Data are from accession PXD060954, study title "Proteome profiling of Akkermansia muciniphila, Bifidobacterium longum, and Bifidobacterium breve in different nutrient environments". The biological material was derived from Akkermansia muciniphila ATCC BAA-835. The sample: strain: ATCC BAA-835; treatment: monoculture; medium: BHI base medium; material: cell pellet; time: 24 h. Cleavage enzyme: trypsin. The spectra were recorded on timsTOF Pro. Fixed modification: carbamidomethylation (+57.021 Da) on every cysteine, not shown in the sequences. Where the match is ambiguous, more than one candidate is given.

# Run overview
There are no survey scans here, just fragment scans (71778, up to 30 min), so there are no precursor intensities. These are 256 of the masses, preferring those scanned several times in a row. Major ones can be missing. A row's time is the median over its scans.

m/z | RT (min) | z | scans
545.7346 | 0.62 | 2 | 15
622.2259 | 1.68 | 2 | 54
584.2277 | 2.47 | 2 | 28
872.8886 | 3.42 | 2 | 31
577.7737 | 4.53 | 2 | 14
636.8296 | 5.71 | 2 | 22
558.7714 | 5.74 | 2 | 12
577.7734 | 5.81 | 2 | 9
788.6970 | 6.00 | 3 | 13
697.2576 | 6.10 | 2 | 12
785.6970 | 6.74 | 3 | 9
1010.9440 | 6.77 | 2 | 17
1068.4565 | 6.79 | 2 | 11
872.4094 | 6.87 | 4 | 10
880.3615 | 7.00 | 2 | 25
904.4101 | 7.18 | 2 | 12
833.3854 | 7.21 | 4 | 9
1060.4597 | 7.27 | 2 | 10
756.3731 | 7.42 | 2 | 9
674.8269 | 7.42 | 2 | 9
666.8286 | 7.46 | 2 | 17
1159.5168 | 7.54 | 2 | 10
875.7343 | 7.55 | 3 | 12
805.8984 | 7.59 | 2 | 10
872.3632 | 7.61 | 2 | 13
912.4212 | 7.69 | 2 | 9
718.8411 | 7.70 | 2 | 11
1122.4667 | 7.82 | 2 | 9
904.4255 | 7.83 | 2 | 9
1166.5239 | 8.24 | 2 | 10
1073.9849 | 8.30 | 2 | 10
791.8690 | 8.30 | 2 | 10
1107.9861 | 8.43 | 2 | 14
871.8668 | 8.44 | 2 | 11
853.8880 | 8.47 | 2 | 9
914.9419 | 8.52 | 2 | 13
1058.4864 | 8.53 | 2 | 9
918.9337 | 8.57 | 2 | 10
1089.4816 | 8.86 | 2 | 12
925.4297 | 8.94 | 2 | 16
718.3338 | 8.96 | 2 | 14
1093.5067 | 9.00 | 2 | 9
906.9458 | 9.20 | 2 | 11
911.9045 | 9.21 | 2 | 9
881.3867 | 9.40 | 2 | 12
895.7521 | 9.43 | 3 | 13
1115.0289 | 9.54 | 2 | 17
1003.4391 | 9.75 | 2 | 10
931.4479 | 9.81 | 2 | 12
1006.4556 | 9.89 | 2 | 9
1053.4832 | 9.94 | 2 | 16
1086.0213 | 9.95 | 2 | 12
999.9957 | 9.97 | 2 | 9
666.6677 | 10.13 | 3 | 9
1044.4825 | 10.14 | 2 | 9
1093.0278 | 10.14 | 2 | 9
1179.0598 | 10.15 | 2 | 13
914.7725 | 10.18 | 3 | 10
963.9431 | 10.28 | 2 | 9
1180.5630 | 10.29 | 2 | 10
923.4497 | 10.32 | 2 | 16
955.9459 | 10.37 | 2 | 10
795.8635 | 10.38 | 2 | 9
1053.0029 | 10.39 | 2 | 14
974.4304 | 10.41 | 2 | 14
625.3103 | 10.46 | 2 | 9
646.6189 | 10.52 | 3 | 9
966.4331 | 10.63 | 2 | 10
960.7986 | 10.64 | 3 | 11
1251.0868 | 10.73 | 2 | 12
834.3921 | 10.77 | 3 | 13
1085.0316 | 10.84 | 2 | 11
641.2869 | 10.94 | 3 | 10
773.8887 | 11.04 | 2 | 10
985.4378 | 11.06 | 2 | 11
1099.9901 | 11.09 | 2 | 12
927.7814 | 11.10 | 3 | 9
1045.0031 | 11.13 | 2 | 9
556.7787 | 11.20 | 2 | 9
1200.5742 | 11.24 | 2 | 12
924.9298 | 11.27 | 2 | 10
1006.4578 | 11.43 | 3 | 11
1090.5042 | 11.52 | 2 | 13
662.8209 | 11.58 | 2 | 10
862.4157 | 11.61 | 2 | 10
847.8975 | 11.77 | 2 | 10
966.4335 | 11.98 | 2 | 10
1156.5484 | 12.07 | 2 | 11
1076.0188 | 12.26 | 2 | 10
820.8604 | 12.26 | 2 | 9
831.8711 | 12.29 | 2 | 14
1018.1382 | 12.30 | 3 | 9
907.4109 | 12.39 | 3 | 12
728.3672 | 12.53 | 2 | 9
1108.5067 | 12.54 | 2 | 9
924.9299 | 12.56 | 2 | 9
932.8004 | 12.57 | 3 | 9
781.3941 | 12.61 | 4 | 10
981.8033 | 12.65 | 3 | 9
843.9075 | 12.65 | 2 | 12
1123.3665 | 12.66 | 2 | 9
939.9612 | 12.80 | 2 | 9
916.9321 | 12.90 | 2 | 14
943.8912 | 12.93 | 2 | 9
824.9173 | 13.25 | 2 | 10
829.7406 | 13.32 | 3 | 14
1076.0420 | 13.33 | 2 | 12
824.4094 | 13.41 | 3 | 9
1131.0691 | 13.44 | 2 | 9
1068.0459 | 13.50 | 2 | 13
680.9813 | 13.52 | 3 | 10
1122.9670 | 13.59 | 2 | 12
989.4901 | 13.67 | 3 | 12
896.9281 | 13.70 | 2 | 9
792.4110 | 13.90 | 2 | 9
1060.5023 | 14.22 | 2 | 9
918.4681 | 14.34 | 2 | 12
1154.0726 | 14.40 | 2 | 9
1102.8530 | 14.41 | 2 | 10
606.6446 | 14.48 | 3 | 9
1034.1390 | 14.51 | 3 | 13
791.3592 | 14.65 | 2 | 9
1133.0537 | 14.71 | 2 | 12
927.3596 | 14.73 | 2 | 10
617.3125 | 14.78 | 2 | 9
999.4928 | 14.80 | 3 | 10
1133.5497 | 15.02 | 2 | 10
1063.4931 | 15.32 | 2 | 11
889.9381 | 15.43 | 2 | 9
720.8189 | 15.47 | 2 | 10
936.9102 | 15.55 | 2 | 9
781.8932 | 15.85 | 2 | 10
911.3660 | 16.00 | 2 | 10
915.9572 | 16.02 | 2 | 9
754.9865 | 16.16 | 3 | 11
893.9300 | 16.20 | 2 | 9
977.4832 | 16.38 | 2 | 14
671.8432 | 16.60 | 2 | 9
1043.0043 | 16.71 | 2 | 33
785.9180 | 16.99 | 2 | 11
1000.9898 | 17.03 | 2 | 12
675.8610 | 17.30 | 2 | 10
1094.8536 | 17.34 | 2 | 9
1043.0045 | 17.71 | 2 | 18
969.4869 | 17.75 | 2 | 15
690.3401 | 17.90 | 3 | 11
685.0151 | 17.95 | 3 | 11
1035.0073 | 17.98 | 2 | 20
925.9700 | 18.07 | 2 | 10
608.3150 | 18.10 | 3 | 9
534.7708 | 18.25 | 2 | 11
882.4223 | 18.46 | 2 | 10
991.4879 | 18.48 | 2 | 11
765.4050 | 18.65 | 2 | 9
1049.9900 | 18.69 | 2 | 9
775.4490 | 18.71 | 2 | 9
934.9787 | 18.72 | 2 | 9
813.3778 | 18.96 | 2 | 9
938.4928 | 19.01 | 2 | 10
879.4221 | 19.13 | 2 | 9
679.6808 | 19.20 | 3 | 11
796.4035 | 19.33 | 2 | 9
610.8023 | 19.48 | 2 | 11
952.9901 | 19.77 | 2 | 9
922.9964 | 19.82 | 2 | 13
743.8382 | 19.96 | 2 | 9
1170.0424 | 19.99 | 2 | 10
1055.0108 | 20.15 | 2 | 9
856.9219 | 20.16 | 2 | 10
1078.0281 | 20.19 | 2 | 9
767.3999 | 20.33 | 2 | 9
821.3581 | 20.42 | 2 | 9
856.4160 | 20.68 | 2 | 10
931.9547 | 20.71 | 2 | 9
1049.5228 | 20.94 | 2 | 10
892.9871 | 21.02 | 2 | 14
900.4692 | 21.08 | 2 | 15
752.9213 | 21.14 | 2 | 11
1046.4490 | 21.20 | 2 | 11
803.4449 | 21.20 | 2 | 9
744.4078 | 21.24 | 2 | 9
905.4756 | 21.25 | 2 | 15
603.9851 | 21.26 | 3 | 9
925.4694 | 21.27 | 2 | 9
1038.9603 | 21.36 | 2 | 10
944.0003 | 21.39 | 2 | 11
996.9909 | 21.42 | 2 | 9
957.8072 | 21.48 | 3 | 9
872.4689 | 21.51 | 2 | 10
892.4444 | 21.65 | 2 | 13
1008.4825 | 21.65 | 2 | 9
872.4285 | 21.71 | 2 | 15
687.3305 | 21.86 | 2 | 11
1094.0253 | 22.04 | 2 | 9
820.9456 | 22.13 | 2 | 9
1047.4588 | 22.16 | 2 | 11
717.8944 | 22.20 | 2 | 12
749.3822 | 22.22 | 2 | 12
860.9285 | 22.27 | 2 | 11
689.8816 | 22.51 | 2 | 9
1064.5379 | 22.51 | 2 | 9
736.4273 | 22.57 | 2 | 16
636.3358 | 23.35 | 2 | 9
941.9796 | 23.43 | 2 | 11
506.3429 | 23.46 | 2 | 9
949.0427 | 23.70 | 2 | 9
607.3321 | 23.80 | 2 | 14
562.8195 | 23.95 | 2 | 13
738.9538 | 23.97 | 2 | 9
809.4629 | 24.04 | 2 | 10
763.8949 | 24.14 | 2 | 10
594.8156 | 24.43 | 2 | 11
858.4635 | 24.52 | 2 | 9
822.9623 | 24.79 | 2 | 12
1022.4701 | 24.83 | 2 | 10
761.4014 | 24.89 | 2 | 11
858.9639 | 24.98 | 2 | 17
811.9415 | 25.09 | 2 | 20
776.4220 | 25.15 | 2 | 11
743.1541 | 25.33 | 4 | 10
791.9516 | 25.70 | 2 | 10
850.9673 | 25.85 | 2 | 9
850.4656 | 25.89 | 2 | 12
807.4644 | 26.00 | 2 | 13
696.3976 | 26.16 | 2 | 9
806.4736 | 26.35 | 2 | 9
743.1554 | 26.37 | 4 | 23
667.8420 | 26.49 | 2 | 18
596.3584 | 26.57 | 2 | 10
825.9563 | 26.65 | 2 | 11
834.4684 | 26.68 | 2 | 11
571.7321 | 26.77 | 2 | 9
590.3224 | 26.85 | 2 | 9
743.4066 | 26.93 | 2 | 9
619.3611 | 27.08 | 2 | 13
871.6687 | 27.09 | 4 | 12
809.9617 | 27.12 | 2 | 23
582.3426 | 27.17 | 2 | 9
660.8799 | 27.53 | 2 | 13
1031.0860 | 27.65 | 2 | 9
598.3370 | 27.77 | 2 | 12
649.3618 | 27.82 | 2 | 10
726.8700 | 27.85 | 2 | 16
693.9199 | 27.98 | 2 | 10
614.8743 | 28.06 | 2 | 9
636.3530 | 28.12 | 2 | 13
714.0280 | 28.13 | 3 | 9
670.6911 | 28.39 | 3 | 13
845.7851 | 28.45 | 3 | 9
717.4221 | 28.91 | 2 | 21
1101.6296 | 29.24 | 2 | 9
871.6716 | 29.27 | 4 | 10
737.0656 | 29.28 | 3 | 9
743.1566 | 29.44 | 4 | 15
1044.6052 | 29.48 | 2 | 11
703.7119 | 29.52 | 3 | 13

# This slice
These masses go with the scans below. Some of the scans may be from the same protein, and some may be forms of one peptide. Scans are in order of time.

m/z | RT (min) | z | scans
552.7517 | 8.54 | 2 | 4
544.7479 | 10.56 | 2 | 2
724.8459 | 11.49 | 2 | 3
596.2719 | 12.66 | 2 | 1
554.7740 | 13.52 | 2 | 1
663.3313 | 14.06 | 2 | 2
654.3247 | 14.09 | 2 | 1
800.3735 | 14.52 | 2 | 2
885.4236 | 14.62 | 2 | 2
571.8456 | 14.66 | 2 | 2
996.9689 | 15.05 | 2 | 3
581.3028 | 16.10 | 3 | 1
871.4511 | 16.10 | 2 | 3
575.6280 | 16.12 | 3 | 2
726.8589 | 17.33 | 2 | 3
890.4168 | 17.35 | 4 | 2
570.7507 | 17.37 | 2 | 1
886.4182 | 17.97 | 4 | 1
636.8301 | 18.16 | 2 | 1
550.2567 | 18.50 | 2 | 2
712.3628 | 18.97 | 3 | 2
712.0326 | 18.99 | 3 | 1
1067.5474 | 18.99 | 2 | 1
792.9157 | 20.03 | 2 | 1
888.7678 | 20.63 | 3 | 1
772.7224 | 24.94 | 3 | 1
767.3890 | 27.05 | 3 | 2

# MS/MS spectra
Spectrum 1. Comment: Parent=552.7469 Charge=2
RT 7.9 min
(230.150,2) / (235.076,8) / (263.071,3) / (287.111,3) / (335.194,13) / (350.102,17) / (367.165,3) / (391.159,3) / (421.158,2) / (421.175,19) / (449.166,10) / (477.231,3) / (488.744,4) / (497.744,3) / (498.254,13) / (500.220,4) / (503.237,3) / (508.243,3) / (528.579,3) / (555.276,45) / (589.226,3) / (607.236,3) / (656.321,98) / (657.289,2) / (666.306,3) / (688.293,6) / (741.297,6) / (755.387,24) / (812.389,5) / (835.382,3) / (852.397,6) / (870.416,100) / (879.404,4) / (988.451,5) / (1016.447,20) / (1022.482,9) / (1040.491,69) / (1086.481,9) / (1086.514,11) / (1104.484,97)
Peak identities: 335.194 y3, 498.254 y4, 555.276 y5, 656.321 y6, 755.387 y7, 870.416 y8, 235.076 b2, 350.102 b3, 449.166 b4, 607.236 b6, 230.150 y2-H2O, 852.397 y8-H2O, 500.220 y9-H2O^2+, 589.226 b6-H2O, 421.175 a4, 1104.484 prec
Candidate peptides:
1) SM(ox)DVTGYSTK (99%)
Protein: 3-oxoacyl-[acyl-carrier-protein] synthase 2 (Amuc_1327, B2UKM8)

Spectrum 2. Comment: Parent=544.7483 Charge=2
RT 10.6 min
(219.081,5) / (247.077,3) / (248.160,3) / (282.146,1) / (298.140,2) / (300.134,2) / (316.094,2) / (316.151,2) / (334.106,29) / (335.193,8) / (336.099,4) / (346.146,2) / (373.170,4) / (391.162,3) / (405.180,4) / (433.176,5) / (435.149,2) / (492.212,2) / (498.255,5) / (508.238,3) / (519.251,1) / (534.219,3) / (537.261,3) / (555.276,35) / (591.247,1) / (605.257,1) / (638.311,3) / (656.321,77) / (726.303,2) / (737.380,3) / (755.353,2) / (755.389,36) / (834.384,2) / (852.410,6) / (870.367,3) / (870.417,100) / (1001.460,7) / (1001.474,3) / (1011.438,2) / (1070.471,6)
Compared with scan 1, the neutral mass is about 16.00 Da lighter. Recurring here: that scan's y3, y4, y5, y6, y7 and y8. Moved by the same mass: that scan's b2 to 219.081, b3 to 334.106, b4 to 433.176, b6 to 591.247.
Peak identities: 248.160 y2, 335.193 y3, 498.255 y4, 555.276 y5, 656.321 y6, 755.389 y7, 870.417 y8, 1001.460 y9, 219.081 b2, 334.106 b3, 433.176 b4, 534.219 b5, 591.247 b6, 537.261 y5-H2O, 638.311 y6-H2O, 737.380 y7-H2O, 852.410 y8-H2O, 316.094 b3-H2O, 405.180 a4, 298.140 internal DVT-H2O, 316.151 internal DVT, 373.170 internal DVTG
Candidate peptides:
1) SMDVTGYSTK (99%)
Protein: 3-oxoacyl-[acyl-carrier-protein] synthase 2 (Amuc_1327, B2UKM8)

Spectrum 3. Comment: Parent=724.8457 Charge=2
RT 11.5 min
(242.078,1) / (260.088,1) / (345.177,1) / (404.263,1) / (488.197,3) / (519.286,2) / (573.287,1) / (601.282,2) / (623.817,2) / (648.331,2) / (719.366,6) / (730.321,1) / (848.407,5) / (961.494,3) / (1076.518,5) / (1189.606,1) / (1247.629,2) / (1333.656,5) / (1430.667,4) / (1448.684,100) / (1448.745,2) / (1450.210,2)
Peak identities: 404.263 y3, 519.286 y4, 648.331 y5, 719.366 y6, 848.407 y7, 961.494 y8, 1076.518 y9, 1189.606 y10, 623.817 y11^2+, 1333.656 y12, 260.088 b3, 488.197 b5, 601.282 b6, 730.321 b7, 242.078 b3-H2O, 573.287 a6, 1448.684 prec, 345.177 internal DKT
Candidate peptides:
1) DSGLDLEAEDKTR (99%)
Protein: 3-oxoacyl-[acyl-carrier-protein] synthase 2 (Amuc_1327, B2UKM8)

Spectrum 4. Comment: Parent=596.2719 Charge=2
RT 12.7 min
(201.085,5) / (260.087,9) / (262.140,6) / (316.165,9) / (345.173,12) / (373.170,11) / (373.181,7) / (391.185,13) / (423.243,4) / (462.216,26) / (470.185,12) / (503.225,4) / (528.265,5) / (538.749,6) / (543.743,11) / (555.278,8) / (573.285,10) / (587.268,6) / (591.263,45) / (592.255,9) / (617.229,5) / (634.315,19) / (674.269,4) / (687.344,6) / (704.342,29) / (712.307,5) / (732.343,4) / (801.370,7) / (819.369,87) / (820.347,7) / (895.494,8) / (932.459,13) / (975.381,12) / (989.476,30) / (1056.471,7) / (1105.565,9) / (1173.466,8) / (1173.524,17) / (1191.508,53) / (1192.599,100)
Compared with scan 3, the neutral mass is about 257.15 Da lighter. Recurring here: scan 3's b3. Moved by the same mass: that scan's y4 to 262.140 (y2 here), y5 to 391.185 (y3 here), y6 to 462.216 (y4 here), y7 to 591.263 (y5 here), y8 to 704.342 (y6 here).
Peak identities: 262.140 y2, 391.185 y3, 462.216 y4, 591.263 y5, 704.342 y6, 819.369 y7, 932.459 y8, 989.476 y9, 538.749 y10^2+, 260.087 b3, 373.170 b4, 801.370 b8, 470.185 b5-H2O, 712.307 b7-H2O, 345.173 a4, 587.268 prec-H2O^2+, 201.085 internal EA
Candidate peptides:
1) DSGLDLEAEDK (99%)
Protein: 3-oxoacyl-[acyl-carrier-protein] synthase 2 (Amuc_1327, B2UKM8)

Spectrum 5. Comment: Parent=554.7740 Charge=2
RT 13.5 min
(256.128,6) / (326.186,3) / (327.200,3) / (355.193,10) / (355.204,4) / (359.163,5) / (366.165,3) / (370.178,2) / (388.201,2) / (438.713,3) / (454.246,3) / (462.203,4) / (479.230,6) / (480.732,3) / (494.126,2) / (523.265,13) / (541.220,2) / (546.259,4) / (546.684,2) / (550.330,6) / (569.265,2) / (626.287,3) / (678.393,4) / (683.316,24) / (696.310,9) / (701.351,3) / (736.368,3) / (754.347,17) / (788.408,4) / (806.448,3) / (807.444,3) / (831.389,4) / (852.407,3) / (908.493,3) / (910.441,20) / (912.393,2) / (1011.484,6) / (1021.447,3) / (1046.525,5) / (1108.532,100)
Peak identities: 479.230 y4, 626.287 y5, 683.316 y6, 754.347 y7, 910.441 y9, 1011.484 y10, 256.128 b3, 355.193 b4, 831.389 b9, 462.203 y4-NH3, 327.200 a4, 546.259 prec-NH3^2+, 1108.532 prec
Candidate peptides:
1) PTGVAGFSNMK (99%)
Protein: 3-oxoacyl-[acyl-carrier-protein] synthase 2 (Amuc_1327, B2UKM8)

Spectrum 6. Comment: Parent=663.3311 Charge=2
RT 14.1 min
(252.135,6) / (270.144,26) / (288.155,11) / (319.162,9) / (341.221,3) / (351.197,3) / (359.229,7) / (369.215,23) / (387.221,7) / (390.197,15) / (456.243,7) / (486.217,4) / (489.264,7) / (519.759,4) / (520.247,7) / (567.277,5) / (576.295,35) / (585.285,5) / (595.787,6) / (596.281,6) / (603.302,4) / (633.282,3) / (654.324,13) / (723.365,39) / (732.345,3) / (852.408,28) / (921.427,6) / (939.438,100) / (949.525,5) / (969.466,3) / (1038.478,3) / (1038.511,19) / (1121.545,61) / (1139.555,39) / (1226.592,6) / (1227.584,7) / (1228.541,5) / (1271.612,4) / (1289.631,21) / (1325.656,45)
Peak identities: 319.162 y3, 390.197 y4, 489.264 y5, 576.295 y6, 723.365 y7, 852.408 y8, 939.438 y9, 1038.511 y10, 519.759 y10^2+, 1139.555 y11, 1226.592 y12, 288.155 b3, 387.221 b4, 603.302 b6, 921.427 y9-H2O, 1121.545 y11-H2O, 270.144 b3-H2O, 369.215 b4-H2O, 456.243 b5-H2O, 585.285 b6-H2O, 732.345 b7-H2O, 359.229 a4, 654.324 prec-H2O^2+, 1325.656 prec, 1227.584 y12 isotope
Candidate peptides:
1) VSTVSEFSVADGK (99%)
Protein: Large ribosomal subunit protein uL4 (rplD, B2UMT9)

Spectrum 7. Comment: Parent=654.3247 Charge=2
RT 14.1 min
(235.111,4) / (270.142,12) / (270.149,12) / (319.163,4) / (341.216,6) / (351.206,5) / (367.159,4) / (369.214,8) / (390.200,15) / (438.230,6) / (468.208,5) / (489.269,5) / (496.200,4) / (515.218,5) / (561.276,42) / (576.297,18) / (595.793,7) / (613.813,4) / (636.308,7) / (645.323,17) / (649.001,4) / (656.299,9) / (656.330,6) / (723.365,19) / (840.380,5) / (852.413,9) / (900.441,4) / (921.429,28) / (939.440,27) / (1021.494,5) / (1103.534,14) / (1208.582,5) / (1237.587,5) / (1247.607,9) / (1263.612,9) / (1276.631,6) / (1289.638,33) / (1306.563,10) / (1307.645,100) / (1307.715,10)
Relative to scan 6, this peptide measures about 18.01 Da lighter. Recurring here: that scan's y3, y4, y5, y6, y7, y8 and y9. Shifted by that mass: that scan's b3 to 270.142, b4 to 369.214, y12 to 1208.582.
Peak identities: 319.163 y3, 390.200 y4, 489.269 y5, 576.297 y6, 723.365 y7, 852.413 y8, 939.440 y9, 561.276 y11^2+, 1208.582 y12, 270.142 b3, 369.214 b4, 921.429 y9-H2O, 1021.494 y10-NH3, 1103.534 y11-H2O, 595.793 y12-H2O^2+, 351.206 b4-H2O, 438.230 b5-H2O, 900.441 b9-H2O, 341.216 a4, 645.323 prec-H2O^2+, 1307.645 prec
Candidate peptides:
1) VST(-h2o)VSEFSVADGK (70%)
2) VS(-h2o)TVSEFSVADGK (15%)
These differ only in where the modification sits.
Protein: Large ribosomal subunit protein uL4 (rplD, B2UMT9)

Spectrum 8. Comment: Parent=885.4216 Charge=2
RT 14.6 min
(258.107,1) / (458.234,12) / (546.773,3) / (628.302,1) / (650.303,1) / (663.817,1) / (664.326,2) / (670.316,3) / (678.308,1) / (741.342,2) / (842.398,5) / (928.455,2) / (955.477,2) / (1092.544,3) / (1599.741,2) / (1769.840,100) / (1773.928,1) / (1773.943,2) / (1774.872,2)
Peak identities: 458.234 y4, 670.316 y6, 741.342 y7, 842.398 y8, 955.477 y9, 1092.544 y10, 546.773 y10^2+, 628.302 y11^2+, 663.817 y12^2+, 1599.741 y15, 678.308 b7, 928.455 b9, 1769.840 prec, 258.107 internal ADA
Candidate peptides:
1) GISADAYHLTAPDPEGR (99%)
Protein: 3-oxoacyl-[acyl-carrier-protein] synthase 2 (Amuc_1327, B2UKM8)

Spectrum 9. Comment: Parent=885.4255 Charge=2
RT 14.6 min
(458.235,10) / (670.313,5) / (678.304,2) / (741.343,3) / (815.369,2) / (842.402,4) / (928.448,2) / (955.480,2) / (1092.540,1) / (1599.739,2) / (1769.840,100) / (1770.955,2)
Same precursor as scan 8 and at about the same time. Recurring here: that scan's b9, y4, y6, y7, y8, y9, y10 and y15.
Peak identities: 458.235 y4, 670.313 y6, 741.343 y7, 842.402 y8, 955.480 y9, 1092.540 y10, 1599.739 y15, 678.304 b7, 815.369 b8, 928.448 b9, 1769.840 prec
Candidate peptides:
1) GISADAYHLTAPDPEGR (90%)
Protein: 3-oxoacyl-[acyl-carrier-protein] synthase 2 (Amuc_1327, B2UKM8)

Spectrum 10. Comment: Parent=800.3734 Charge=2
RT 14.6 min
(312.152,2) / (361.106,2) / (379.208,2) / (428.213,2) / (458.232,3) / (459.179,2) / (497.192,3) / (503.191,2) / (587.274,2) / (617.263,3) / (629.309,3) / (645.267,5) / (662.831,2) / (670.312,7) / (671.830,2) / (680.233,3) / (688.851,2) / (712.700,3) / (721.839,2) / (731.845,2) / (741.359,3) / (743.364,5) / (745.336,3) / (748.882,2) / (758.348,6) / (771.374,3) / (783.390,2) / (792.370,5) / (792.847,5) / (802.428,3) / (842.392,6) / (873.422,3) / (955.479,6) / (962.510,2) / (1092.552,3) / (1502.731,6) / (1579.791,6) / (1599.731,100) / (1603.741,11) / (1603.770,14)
Against scan 8, the neutral mass is about 170.10 Da lighter. Recurring here: that scan's y4, y6, y7, y8, y9 and y10. Moved by the same mass: that scan's b9 to 758.348 (b7 here).
Peak identities: 458.232 y4, 670.312 y6, 741.359 y7, 842.392 y8, 955.479 y9, 1092.552 y10, 645.267 b6, 758.348 b7, 617.263 a6, 1599.731 prec
Candidate peptides:
1) SADAYHLTAPDPEGR (90%)
Protein: 3-oxoacyl-[acyl-carrier-protein] synthase 2 (Amuc_1327, B2UKM8)

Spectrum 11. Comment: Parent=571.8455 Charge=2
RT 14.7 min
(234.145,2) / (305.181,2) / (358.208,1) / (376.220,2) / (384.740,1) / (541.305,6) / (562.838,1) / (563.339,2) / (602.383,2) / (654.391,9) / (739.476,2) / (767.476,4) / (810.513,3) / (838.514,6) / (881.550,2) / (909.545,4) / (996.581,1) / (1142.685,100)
Peak identities: 234.145 y2, 305.181 y3, 376.220 y4, 602.383 y6, 541.305 b5, 654.391 b6, 767.476 b7, 838.514 b8, 909.545 b9, 996.581 b10, 358.208 y4-H2O, 739.476 a7, 810.513 a8, 881.550 a9, 562.838 prec-H2O^2+, 563.339 prec-NH3^2+, 1142.685 prec
Candidate peptides:
1) RVLGDLIAASK (99%)
Protein: Large ribosomal subunit protein uL4 (rplD, B2UMT9)

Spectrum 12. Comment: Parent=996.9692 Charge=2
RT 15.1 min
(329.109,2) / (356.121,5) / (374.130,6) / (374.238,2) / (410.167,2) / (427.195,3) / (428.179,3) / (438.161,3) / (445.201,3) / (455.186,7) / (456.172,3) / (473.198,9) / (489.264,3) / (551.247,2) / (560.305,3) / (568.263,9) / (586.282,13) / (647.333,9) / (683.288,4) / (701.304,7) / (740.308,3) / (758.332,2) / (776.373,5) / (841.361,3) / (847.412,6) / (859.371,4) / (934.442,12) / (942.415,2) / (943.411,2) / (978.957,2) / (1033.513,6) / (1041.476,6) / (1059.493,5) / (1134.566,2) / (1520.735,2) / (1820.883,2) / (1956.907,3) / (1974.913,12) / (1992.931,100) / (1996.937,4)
Peak identities: none
Candidate peptides: unknown

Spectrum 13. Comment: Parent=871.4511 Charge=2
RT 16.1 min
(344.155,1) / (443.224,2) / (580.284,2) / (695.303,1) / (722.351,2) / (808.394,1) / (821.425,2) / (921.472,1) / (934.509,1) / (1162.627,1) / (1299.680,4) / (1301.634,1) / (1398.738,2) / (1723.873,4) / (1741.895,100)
Peak identities: 722.351 y6, 821.425 y7, 934.509 y8, 1162.627 y10, 1299.680 y11, 1398.738 y12, 344.155 b4, 443.224 b5, 580.284 b6, 695.303 b7, 808.394 b8, 921.472 b9, 1741.895 prec
Candidate peptides:
1) GSQAVHDLIVAYQANR (90%)
Protein: Large ribosomal subunit protein uL4 (rplD, B2UMT9)

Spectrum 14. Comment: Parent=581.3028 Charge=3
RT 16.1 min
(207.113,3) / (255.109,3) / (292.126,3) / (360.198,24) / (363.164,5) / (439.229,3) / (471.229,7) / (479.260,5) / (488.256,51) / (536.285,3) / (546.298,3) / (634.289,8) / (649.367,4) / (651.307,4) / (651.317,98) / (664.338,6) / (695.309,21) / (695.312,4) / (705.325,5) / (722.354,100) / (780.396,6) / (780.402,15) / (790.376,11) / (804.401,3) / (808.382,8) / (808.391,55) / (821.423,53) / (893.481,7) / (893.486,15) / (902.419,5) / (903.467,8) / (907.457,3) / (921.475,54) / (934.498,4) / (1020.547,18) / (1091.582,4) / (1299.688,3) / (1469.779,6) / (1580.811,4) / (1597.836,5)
Same neutral mass as scan 13, in a different charge state and at about the same time. The peaks in common include that scan's b7, b8, b9, y6, y7, y8 and y11.
Peak identities: 360.198 y3, 488.256 y4, 651.317 y5, 722.354 y6, 821.423 y7, 934.498 y8, 1299.688 y11, 1469.779 y13, 1597.836 y14, 695.312 b7, 808.391 b8, 921.475 b9, 1020.547 b10, 1091.582 b11, 546.298 b11^2+, 471.229 y4-NH3, 634.289 y5-NH3, 705.325 y6-NH3, 804.401 y7-NH3, 1580.811 y14-NH3, 255.109 b3-H2O, 790.376 b8-H2O, 903.467 b9-H2O, 780.396 a8, 893.481 a9, 292.126 internal YQ, 363.164 internal AYQ, 479.260 internal HDLI
Candidate peptides:
1) GSQAVHDLIVAYQANR (99%)
Protein: Large ribosomal subunit protein uL4 (rplD, B2UMT9)

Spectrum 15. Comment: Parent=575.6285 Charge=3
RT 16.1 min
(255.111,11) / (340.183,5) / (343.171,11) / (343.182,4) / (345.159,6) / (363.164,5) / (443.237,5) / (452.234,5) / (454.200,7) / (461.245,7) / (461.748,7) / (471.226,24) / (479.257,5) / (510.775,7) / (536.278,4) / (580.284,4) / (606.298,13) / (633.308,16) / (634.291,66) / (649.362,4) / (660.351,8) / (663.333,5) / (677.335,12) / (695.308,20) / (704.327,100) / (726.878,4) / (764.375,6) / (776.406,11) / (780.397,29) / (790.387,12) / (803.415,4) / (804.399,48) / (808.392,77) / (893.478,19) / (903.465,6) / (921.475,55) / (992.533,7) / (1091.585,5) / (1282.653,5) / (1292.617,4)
Against scan 14, the neutral mass is about 17.02 Da lighter. The peaks in common include that scan's b7, b8, b9 and b11. Moved by the same mass: scan 14's y3 to 343.171, y4 to 471.226, y5 to 634.291, y7 to 804.399, y11 to 1282.653.
Peak identities: 343.171 y3, 471.226 y4, 634.291 y5, 804.399 y7, 1282.653 y11, 726.878 y13^2+, 580.284 b6, 695.308 b7, 808.392 b8, 921.475 b9, 461.245 b9^2+, 510.775 b10^2+, 1091.585 b11, 454.200 y4-NH3, 633.308 y11-NH3^2+, 255.111 b3-H2O, 790.387 b8-H2O, 903.465 b9-H2O, 452.234 b9-H2O^2+, 780.397 a8, 893.478 a9, 363.164 internal AYQ, 479.257 internal HDLI, 461.748 b9^2+ isotope
Candidate peptides:
1) GSQAVHDLIVAYQAN(-nh3)R (60%)
2) GSQAVHDLIVAYQ(-nh3)ANR (10%)
These differ only in where the modification sits.
Protein: Large ribosomal subunit protein uL4 (rplD, B2UMT9), if the peptide is right

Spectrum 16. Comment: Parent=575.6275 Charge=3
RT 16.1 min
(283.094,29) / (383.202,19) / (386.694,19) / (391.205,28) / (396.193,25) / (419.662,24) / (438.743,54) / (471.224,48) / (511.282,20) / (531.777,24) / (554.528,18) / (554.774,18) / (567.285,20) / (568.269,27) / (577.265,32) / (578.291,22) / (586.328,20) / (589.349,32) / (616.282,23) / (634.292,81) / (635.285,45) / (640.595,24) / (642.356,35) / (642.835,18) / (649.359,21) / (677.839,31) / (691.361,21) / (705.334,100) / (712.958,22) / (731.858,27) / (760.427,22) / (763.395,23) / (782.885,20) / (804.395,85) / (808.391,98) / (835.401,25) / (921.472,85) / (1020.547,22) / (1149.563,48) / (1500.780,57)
Peak identities: 471.224 y4, 634.292 y5, 705.334 y6, 804.395 y7, 691.361 y12^2+, 808.391 b8, 921.472 b9, 1020.547 b10
Candidate peptides:
1) GSQAVHDLIVAYQAN(-nh3)R (20%)
2) GSQAVHDLIVAYQ(-nh3)ANR (15%)
These differ only in where the modification sits.
Protein: Large ribosomal subunit protein uL4 (rplD, B2UMT9), if the peptide is right

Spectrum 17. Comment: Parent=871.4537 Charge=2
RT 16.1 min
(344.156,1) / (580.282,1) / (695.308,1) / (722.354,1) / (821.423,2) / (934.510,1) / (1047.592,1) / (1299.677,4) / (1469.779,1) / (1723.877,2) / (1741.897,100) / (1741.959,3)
The same precursor as scan 13 and at about the same time. Shared peaks include scan 13's b4, b6, b7, y6, y7, y8 and y11.
Peak identities: 722.354 y6, 821.423 y7, 934.510 y8, 1047.592 y9, 1299.677 y11, 1469.779 y13, 344.156 b4, 580.282 b6, 695.308 b7, 1741.897 prec
Candidate peptides:
1) GSQAVHDLIVAYQANR (90%)
Protein: Large ribosomal subunit protein uL4 (rplD, B2UMT9)

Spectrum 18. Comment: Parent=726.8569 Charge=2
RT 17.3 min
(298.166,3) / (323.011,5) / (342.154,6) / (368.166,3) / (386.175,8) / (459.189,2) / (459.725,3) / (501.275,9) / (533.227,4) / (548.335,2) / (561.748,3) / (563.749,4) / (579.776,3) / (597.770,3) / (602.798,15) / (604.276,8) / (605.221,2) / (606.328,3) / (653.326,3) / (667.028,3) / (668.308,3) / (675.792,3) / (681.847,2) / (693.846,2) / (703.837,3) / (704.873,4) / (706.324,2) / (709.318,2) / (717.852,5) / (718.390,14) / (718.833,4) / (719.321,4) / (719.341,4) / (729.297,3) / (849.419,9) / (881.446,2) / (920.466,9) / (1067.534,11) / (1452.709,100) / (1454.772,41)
Peak identities: 718.390 y8, 849.419 y9, 920.466 y10, 1067.534 y11, 602.798 y12^2+, 653.326 y13^2+, 604.276 b5, 561.748 b11^2+, 368.166 b3-H2O, 717.852 prec-H2O^2+, 1452.709 prec
Candidate peptides:
1) FTHFAMGAAGMALK (99%)
Protein: 3-oxoacyl-[acyl-carrier-protein] synthase 2 (Amuc_1327, B2UKM8)

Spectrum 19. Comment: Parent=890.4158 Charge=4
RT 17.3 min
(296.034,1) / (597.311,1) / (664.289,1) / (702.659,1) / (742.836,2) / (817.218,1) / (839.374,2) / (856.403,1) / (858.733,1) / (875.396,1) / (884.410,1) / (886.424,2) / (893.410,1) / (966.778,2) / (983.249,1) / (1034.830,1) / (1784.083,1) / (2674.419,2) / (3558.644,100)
Peak identities: 858.733 y23^3+, 3558.644 prec
Candidate peptides:
1) M(ox)ALEHAGMKPEDIDYVNTHGTSTPLGDICEIK (30%)
2) MALEHAGM(ox)KPEDIDYVNTHGTSTPLGDICEIK (30%)
These differ only in where the modification sits.
Protein: 3-oxoacyl-[acyl-carrier-protein] synthase 2 (Amuc_1327, B2UKM8), if the peptide is right

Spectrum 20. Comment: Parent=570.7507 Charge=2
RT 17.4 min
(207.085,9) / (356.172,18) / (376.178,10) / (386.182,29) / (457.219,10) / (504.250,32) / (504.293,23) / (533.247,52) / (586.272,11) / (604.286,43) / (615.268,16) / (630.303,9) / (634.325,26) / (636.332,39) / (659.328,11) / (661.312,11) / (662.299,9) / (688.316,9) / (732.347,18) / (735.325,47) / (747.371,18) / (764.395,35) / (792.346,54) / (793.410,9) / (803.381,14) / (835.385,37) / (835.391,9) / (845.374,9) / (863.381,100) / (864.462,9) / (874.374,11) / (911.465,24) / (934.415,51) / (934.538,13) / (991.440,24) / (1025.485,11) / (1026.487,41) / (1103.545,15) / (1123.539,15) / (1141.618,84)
Peak identities: 386.182 b3, 533.247 b4, 604.286 b5, 735.325 b6, 792.346 b7, 863.381 b8, 934.415 b9, 991.440 b10, 586.272 b5-H2O, 845.374 b8-H2O, 835.385 a8, 356.172 internal HFA, 457.219 internal THFA
Candidate peptides:
1) FTHFAMGAAGM (99%)
Protein: 3-oxoacyl-[acyl-carrier-protein] synthase 2 (Amuc_1327, B2UKM8)

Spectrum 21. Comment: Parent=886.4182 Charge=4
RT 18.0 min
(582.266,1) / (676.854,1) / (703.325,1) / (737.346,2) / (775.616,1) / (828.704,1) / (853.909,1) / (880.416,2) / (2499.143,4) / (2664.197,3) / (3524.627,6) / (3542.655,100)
Peak identities: 582.266 b5, 737.346 b20^3+, 2499.143 b23, 703.325 b13-H2O^2+, 3542.655 prec
Candidate peptides:
1) MALEHAGMKPEDIDYVNTHGTSTPLGDICEIK (60%)
Protein: 3-oxoacyl-[acyl-carrier-protein] synthase 2 (Amuc_1327, B2UKM8), if the peptide is right

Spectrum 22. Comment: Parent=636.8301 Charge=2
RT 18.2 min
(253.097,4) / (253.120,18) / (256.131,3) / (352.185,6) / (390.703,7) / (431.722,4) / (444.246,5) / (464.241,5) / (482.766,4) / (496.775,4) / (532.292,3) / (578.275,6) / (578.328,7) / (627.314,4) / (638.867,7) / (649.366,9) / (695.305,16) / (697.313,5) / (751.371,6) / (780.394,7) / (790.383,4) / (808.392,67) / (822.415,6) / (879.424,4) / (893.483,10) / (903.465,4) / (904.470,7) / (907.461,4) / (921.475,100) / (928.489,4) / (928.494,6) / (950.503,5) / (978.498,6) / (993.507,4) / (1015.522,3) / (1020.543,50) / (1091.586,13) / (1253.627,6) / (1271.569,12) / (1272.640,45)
Relative to scan 14, the neutral mass is about 469.24 Da lighter. Recurring here: that scan's b7, b8, b9, b10 and b11. Shifted by that mass: that scan's y6 to 253.120 (y2 here), y7 to 352.185 (y3 here).
Peak identities: 253.120 y2, 352.185 y3, 695.305 b7, 808.392 b8, 921.475 b9, 1020.543 b10, 1091.586 b11, 790.383 b8-H2O, 903.465 b9-H2O, 780.394 a8, 893.483 a9
Candidate peptides:
1) GSQAVHDLIVAY (85%)
Protein: Large ribosomal subunit protein uL4 (rplD, B2UMT9)

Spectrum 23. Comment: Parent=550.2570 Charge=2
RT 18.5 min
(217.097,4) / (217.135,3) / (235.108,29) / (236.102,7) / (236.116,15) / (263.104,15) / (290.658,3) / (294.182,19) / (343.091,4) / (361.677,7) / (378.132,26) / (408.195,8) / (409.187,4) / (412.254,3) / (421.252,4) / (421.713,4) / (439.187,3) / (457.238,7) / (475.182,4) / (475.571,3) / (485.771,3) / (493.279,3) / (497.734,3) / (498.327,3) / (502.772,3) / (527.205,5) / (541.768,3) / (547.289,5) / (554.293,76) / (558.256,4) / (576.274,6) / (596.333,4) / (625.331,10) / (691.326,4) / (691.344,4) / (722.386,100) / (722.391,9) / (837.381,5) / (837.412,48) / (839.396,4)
Peak identities: 294.182 y2, 457.238 y3, 554.293 y4, 625.331 y5, 722.386 y6, 837.412 y7, 263.104 b2, 378.132 b3, 475.182 b4, 235.108 a2
Candidate peptides:
1) DFDPAPYFK (99%)
Protein: 3-oxoacyl-[acyl-carrier-protein] synthase 2 (Amuc_1327, B2UKM8)

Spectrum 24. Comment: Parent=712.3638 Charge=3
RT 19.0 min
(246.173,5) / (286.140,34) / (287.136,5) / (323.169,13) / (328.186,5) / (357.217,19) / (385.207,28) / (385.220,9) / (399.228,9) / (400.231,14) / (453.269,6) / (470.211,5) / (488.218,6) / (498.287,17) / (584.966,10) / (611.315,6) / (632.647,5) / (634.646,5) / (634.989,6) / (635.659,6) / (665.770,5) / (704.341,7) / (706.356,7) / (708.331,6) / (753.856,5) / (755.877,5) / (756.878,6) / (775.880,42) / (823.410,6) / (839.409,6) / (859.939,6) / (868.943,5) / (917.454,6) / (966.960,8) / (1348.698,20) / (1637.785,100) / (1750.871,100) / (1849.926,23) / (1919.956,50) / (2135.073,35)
Peak identities: 1348.698 y13, 775.880 y15^2+, 1637.785 y16, 1750.871 y17, 1849.926 y18, 286.140 b3, 385.207 b4, 498.287 b5, 706.356 prec-H2O^3+, 2135.073 prec
Candidate peptides:
1) VDAVLSN(deam)SFGFGGHNSSVIVK (85%)
Protein: 3-oxoacyl-[acyl-carrier-protein] synthase 2 (Amuc_1327, B2UKM8)

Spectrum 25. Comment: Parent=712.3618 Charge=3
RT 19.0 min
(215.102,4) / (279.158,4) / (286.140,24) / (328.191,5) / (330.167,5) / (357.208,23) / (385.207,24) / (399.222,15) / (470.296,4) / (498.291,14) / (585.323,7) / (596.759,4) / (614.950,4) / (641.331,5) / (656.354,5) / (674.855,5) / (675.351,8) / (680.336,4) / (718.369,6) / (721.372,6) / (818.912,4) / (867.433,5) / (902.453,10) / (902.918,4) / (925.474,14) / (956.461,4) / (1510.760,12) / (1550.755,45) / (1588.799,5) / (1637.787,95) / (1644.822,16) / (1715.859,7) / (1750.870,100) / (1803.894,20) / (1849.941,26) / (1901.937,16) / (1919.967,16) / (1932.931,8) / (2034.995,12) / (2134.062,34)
The same precursor as scan 24 and at about the same time. The peaks in common include that scan's b3, b4, b5, y16, y17 and y18.
Peak identities: 674.855 y13^2+, 718.369 y14^2+, 1550.755 y15, 1637.787 y16, 1750.870 y17, 1849.941 y18, 925.474 y18^2+, 215.102 b2, 286.140 b3, 385.207 b4, 498.291 b5, 585.323 b6, 867.433 y17-NH3^2+, 470.296 a5, 399.222 internal DAVL, 675.351 y13^2+ isotope
Candidate peptides:
1) VDAVLSN(deam)SFGFGGHNSSVIVK (90%)
Protein: 3-oxoacyl-[acyl-carrier-protein] synthase 2 (Amuc_1327, B2UKM8)

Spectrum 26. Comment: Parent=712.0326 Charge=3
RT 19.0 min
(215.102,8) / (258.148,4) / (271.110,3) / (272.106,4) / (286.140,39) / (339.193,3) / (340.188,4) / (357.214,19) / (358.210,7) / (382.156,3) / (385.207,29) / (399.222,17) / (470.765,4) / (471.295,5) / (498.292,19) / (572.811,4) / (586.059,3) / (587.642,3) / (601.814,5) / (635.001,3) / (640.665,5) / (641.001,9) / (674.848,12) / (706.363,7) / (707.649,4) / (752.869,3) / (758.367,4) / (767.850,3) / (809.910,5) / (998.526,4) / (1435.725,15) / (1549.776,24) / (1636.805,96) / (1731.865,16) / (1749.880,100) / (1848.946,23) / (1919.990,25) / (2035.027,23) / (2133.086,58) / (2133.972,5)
Against scan 25, the neutral mass is about 0.99 Da lighter. The peaks in common include that scan's b2, b3, b4, b5 and y13^2+. Shifted by that mass: that scan's y15 to 1549.776, y16 to 1636.805, y17 to 1749.880, y18 to 1848.946.
Peak identities: 470.765 y9^2+, 572.811 y11^2+, 674.848 y13^2+, 1435.725 y14, 1549.776 y15, 1636.805 y16, 1749.880 y17, 1848.946 y18, 1919.990 y19, 640.665 y19^3+, 2035.027 y20, 215.102 b2, 286.140 b3, 385.207 b4, 498.292 b5, 809.910 y16-H2O^2+, 1731.865 y17-H2O, 258.148 a3, 357.214 a4, 706.363 prec-NH3^3+, 399.222 internal DAVL, 641.001 y19^3+ isotope
Candidate peptides:
1) VDAVLSNSFGFGGHNSSVIVK (99%)
Protein: 3-oxoacyl-[acyl-carrier-protein] synthase 2 (Amuc_1327, B2UKM8)

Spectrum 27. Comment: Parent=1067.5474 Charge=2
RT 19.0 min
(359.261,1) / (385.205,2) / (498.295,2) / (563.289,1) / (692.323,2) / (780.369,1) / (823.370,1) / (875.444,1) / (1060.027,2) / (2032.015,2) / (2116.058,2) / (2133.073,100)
Peak identities: 359.261 y3, 875.444 y17^2+, 385.205 b4, 498.295 b5
Candidate peptides:
1) VDAVLSNSFGFGGHNSSVIVK (60%)
Protein: 3-oxoacyl-[acyl-carrier-protein] synthase 2 (Amuc_1327, B2UKM8), if the peptide is right

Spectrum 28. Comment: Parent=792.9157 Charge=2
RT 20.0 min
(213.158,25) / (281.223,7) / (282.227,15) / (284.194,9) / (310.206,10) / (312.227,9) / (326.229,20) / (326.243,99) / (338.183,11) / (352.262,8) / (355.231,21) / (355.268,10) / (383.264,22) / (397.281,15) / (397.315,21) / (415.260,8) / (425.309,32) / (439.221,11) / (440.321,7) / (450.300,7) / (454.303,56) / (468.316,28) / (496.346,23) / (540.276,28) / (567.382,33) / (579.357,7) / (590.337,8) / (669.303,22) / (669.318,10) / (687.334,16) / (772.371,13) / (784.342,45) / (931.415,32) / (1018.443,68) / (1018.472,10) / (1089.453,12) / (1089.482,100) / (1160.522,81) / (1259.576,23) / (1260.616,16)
Peak identities: 338.183 y2, 540.276 y4, 669.318 y5, 784.342 y6, 931.415 y7, 1018.443 y8, 1089.482 y9, 1160.522 y10, 1259.576 y11, 213.158 b2, 326.243 b3, 425.309 b4, 496.346 b5, 567.382 b6, 397.315 a4, 284.194 internal IVA, 355.231 internal IVAA, 397.281 internal LIVA
Candidate peptides:
1) VLIVAASFDETTYR (99%)
Protein: Large ribosomal subunit protein uL4 (rplD, B2UMT9)

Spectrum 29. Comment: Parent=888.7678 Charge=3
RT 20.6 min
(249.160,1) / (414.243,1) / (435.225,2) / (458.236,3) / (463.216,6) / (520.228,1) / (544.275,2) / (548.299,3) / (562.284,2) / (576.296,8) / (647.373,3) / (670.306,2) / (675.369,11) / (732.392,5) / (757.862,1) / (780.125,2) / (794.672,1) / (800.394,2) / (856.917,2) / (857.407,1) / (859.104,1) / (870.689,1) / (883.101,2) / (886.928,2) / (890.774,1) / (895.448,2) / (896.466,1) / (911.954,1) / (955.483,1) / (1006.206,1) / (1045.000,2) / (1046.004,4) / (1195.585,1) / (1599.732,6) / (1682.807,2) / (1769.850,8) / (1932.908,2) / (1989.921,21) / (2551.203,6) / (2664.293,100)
Relative to scan 9, the neutral mass is about 894.45 Da heavier. Recurring here: that scan's y4, y6, y9 and y15.
Peak identities: 458.236 y4, 670.306 y6, 955.483 y9, 1599.732 y15, 856.917 y16^2+, 1769.850 y17, 1932.908 y18, 1989.921 y19, 1045.000 y20^2+, 2551.203 y24, 463.216 b4, 576.296 b5, 675.369 b6, 732.392 b7, 895.448 b8, 911.954 b17^2+, 249.160 a2, 435.225 a4, 647.373 a6, 883.101 prec-NH3^3+, 2664.293 prec
Candidate peptides:
1) IYGELVGYGISADAYHLTAPDPEGR (99%)
Protein: 3-oxoacyl-[acyl-carrier-protein] synthase 2 (Amuc_1327, B2UKM8)

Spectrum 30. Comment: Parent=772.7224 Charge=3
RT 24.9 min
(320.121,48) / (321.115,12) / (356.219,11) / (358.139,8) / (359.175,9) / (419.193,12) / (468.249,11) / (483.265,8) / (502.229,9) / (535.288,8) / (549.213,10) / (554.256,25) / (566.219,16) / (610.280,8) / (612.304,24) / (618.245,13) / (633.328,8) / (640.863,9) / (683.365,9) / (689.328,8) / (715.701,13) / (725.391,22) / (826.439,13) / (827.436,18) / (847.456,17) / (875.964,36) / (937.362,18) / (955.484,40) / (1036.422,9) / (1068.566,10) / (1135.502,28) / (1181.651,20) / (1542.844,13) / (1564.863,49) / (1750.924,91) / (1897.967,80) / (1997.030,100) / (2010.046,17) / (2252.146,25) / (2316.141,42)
Peak identities: 483.265 y4, 612.304 y5, 725.391 y6, 826.439 y7, 955.484 y8, 1068.566 y9, 1181.651 y10, 640.863 y11^2+, 1564.863 y15, 847.456 y16^2+, 1750.924 y17, 875.964 y17^2+, 1897.967 y18, 1997.030 y19, 320.121 b3, 419.193 b4, 566.219 b5, 937.362 b10, 1036.422 b11, 1135.502 b12, 502.229 b5-CH4SO, 2316.141 prec, 356.219 internal ILE
Candidate peptides:
1) DGFVM(ox)GEGAGVVILETLEHAQK (99%)
Protein: 3-oxoacyl-[acyl-carrier-protein] synthase 2 (Amuc_1327, B2UKM8)

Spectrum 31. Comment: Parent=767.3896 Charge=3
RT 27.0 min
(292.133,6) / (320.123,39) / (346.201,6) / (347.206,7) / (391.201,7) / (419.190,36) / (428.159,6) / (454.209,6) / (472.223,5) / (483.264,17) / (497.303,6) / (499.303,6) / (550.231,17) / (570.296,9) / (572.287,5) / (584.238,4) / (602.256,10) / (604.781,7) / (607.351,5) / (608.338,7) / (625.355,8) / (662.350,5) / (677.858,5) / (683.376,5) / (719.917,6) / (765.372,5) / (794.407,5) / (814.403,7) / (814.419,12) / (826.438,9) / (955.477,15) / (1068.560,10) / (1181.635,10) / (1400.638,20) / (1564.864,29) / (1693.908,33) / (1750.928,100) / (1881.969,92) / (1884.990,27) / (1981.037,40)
Compared with scan 30, this peptide measures about 16.00 Da lighter. The peaks in common include that scan's b3, b4, y4, y7, y8, y9, y15 and y17. Shifted by that mass: that scan's b5 to 550.231, y18 to 1881.969, y19 to 1981.037.
Peak identities: 483.264 y4, 826.438 y7, 955.477 y8, 1068.560 y9, 1564.864 y15, 1693.908 y16, 1750.928 y17, 1881.969 y18, 1981.037 y19, 320.123 b3, 419.190 b4, 550.231 b5
Candidate peptides:
1) DGFVMGEGAGVVILETLEHAQK (90%)
Protein: 3-oxoacyl-[acyl-carrier-protein] synthase 2 (Amuc_1327, B2UKM8)

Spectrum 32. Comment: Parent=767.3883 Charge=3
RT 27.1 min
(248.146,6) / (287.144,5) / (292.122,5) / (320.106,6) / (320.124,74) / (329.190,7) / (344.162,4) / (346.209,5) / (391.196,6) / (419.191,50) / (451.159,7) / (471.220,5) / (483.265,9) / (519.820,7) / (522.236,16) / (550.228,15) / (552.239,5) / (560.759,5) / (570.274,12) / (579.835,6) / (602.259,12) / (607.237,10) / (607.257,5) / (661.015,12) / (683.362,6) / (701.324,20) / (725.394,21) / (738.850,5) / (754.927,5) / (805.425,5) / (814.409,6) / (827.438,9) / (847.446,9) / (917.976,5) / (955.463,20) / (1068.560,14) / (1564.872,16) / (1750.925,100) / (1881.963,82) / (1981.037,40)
The same precursor as scan 31 and at about the same time. Shared peaks include scan 31's b4, b5, y4, y9, y15, y17, y18 and y19.
Peak identities: 346.209 y3, 483.265 y4, 725.394 y6, 1068.560 y9, 1564.872 y15, 847.446 y16^2+, 1750.925 y17, 1881.963 y18, 1981.037 y19, 661.015 y19^3+, 320.124 b3, 419.191 b4, 550.228 b5, 607.257 b6, 391.196 a4, 522.236 a5
Candidate peptides:
1) DGFVMGEGAGVVILETLEHAQK (90%)
Protein: 3-oxoacyl-[acyl-carrier-protein] synthase 2 (Amuc_1327, B2UKM8)

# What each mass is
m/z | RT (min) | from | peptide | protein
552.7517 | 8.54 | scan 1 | SM(ox)DVTGYSTK | 3-oxoacyl-[acyl-carrier-protein] synthase 2 (B2UKM8)
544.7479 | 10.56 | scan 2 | SMDVTGYSTK | 3-oxoacyl-[acyl-carrier-protein] synthase 2 (B2UKM8)
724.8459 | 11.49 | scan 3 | DSGLDLEAEDKTR | 3-oxoacyl-[acyl-carrier-protein] synthase 2 (B2UKM8)
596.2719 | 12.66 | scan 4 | DSGLDLEAEDK | 3-oxoacyl-[acyl-carrier-protein] synthase 2 (B2UKM8)
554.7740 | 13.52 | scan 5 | PTGVAGFSNMK | 3-oxoacyl-[acyl-carrier-protein] synthase 2 (B2UKM8)
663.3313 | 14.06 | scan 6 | VSTVSEFSVADGK | rplD
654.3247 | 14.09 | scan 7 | VST(-h2o)VSEFSVADGK (site uncertain) | rplD
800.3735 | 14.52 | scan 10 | SADAYHLTAPDPEGR | 3-oxoacyl-[acyl-carrier-protein] synthase 2 (B2UKM8)
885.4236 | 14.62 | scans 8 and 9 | GISADAYHLTAPDPEGR | 3-oxoacyl-[acyl-carrier-protein] synthase 2 (B2UKM8)
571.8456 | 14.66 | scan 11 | RVLGDLIAASK | rplD
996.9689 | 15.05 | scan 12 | unassigned | -
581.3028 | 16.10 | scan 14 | GSQAVHDLIVAYQANR | rplD
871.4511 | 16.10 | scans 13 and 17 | GSQAVHDLIVAYQANR | rplD
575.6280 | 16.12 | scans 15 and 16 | GSQAVHDLIVAYQAN(-nh3)R (uncertain) | rplD, if the peptide is right
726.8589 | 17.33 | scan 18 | FTHFAMGAAGMALK | 3-oxoacyl-[acyl-carrier-protein] synthase 2 (B2UKM8)
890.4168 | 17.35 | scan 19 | M(ox)ALEHAGMKPEDIDYVNTHGTSTPLGDICEIK (only a guess) | 3-oxoacyl-[acyl-carrier-protein] synthase 2 (B2UKM8), if the peptide is right
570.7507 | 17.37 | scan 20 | FTHFAMGAAGM | 3-oxoacyl-[acyl-carrier-protein] synthase 2 (B2UKM8)
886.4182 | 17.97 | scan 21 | MALEHAGMKPEDIDYVNTHGTSTPLGDICEIK (uncertain) | 3-oxoacyl-[acyl-carrier-protein] synthase 2 (B2UKM8), if the peptide is right
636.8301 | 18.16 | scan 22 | GSQAVHDLIVAY | rplD
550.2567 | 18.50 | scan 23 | DFDPAPYFK | 3-oxoacyl-[acyl-carrier-protein] synthase 2 (B2UKM8)
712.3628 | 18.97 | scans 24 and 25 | VDAVLSN(deam)SFGFGGHNSSVIVK | 3-oxoacyl-[acyl-carrier-protein] synthase 2 (B2UKM8)
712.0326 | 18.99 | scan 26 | VDAVLSNSFGFGGHNSSVIVK | 3-oxoacyl-[acyl-carrier-protein] synthase 2 (B2UKM8)
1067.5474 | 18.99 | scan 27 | VDAVLSNSFGFGGHNSSVIVK (uncertain) | 3-oxoacyl-[acyl-carrier-protein] synthase 2 (B2UKM8), if the peptide is right
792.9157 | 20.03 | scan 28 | VLIVAASFDETTYR | rplD
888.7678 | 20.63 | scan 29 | IYGELVGYGISADAYHLTAPDPEGR | 3-oxoacyl-[acyl-carrier-protein] synthase 2 (B2UKM8)
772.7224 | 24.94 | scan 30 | DGFVM(ox)GEGAGVVILETLEHAQK | 3-oxoacyl-[acyl-carrier-protein] synthase 2 (B2UKM8)
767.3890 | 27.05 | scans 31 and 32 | DGFVMGEGAGVVILETLEHAQK | 3-oxoacyl-[acyl-carrier-protein] synthase 2 (B2UKM8)

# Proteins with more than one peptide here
- Scans 1, 2, 3, 4, 5, 8, 9, 10, 18, 20, 23, 24, 25, 26, 29, 30, 31 and 32: 12 peptides of 3-oxoacyl-[acyl-carrier-protein] synthase 2 (Amuc_1327, B2UKM8). These scans cover residues 40-49, 56-64, 75-101, 198-208, 229-250, 255-279 and 392-412 of its 415 residues. Scans 19, 21 and 27 may belong here too.
- Scans 6, 7, 11, 13, 14, 17, 22 and 28: 5 peptides of Large ribosomal subunit protein uL4 (rplD, B2UMT9). These scans cover residues 24-39, 107-130 and 147-160 of its 202 residues. Scans 15 and 16 may belong here too.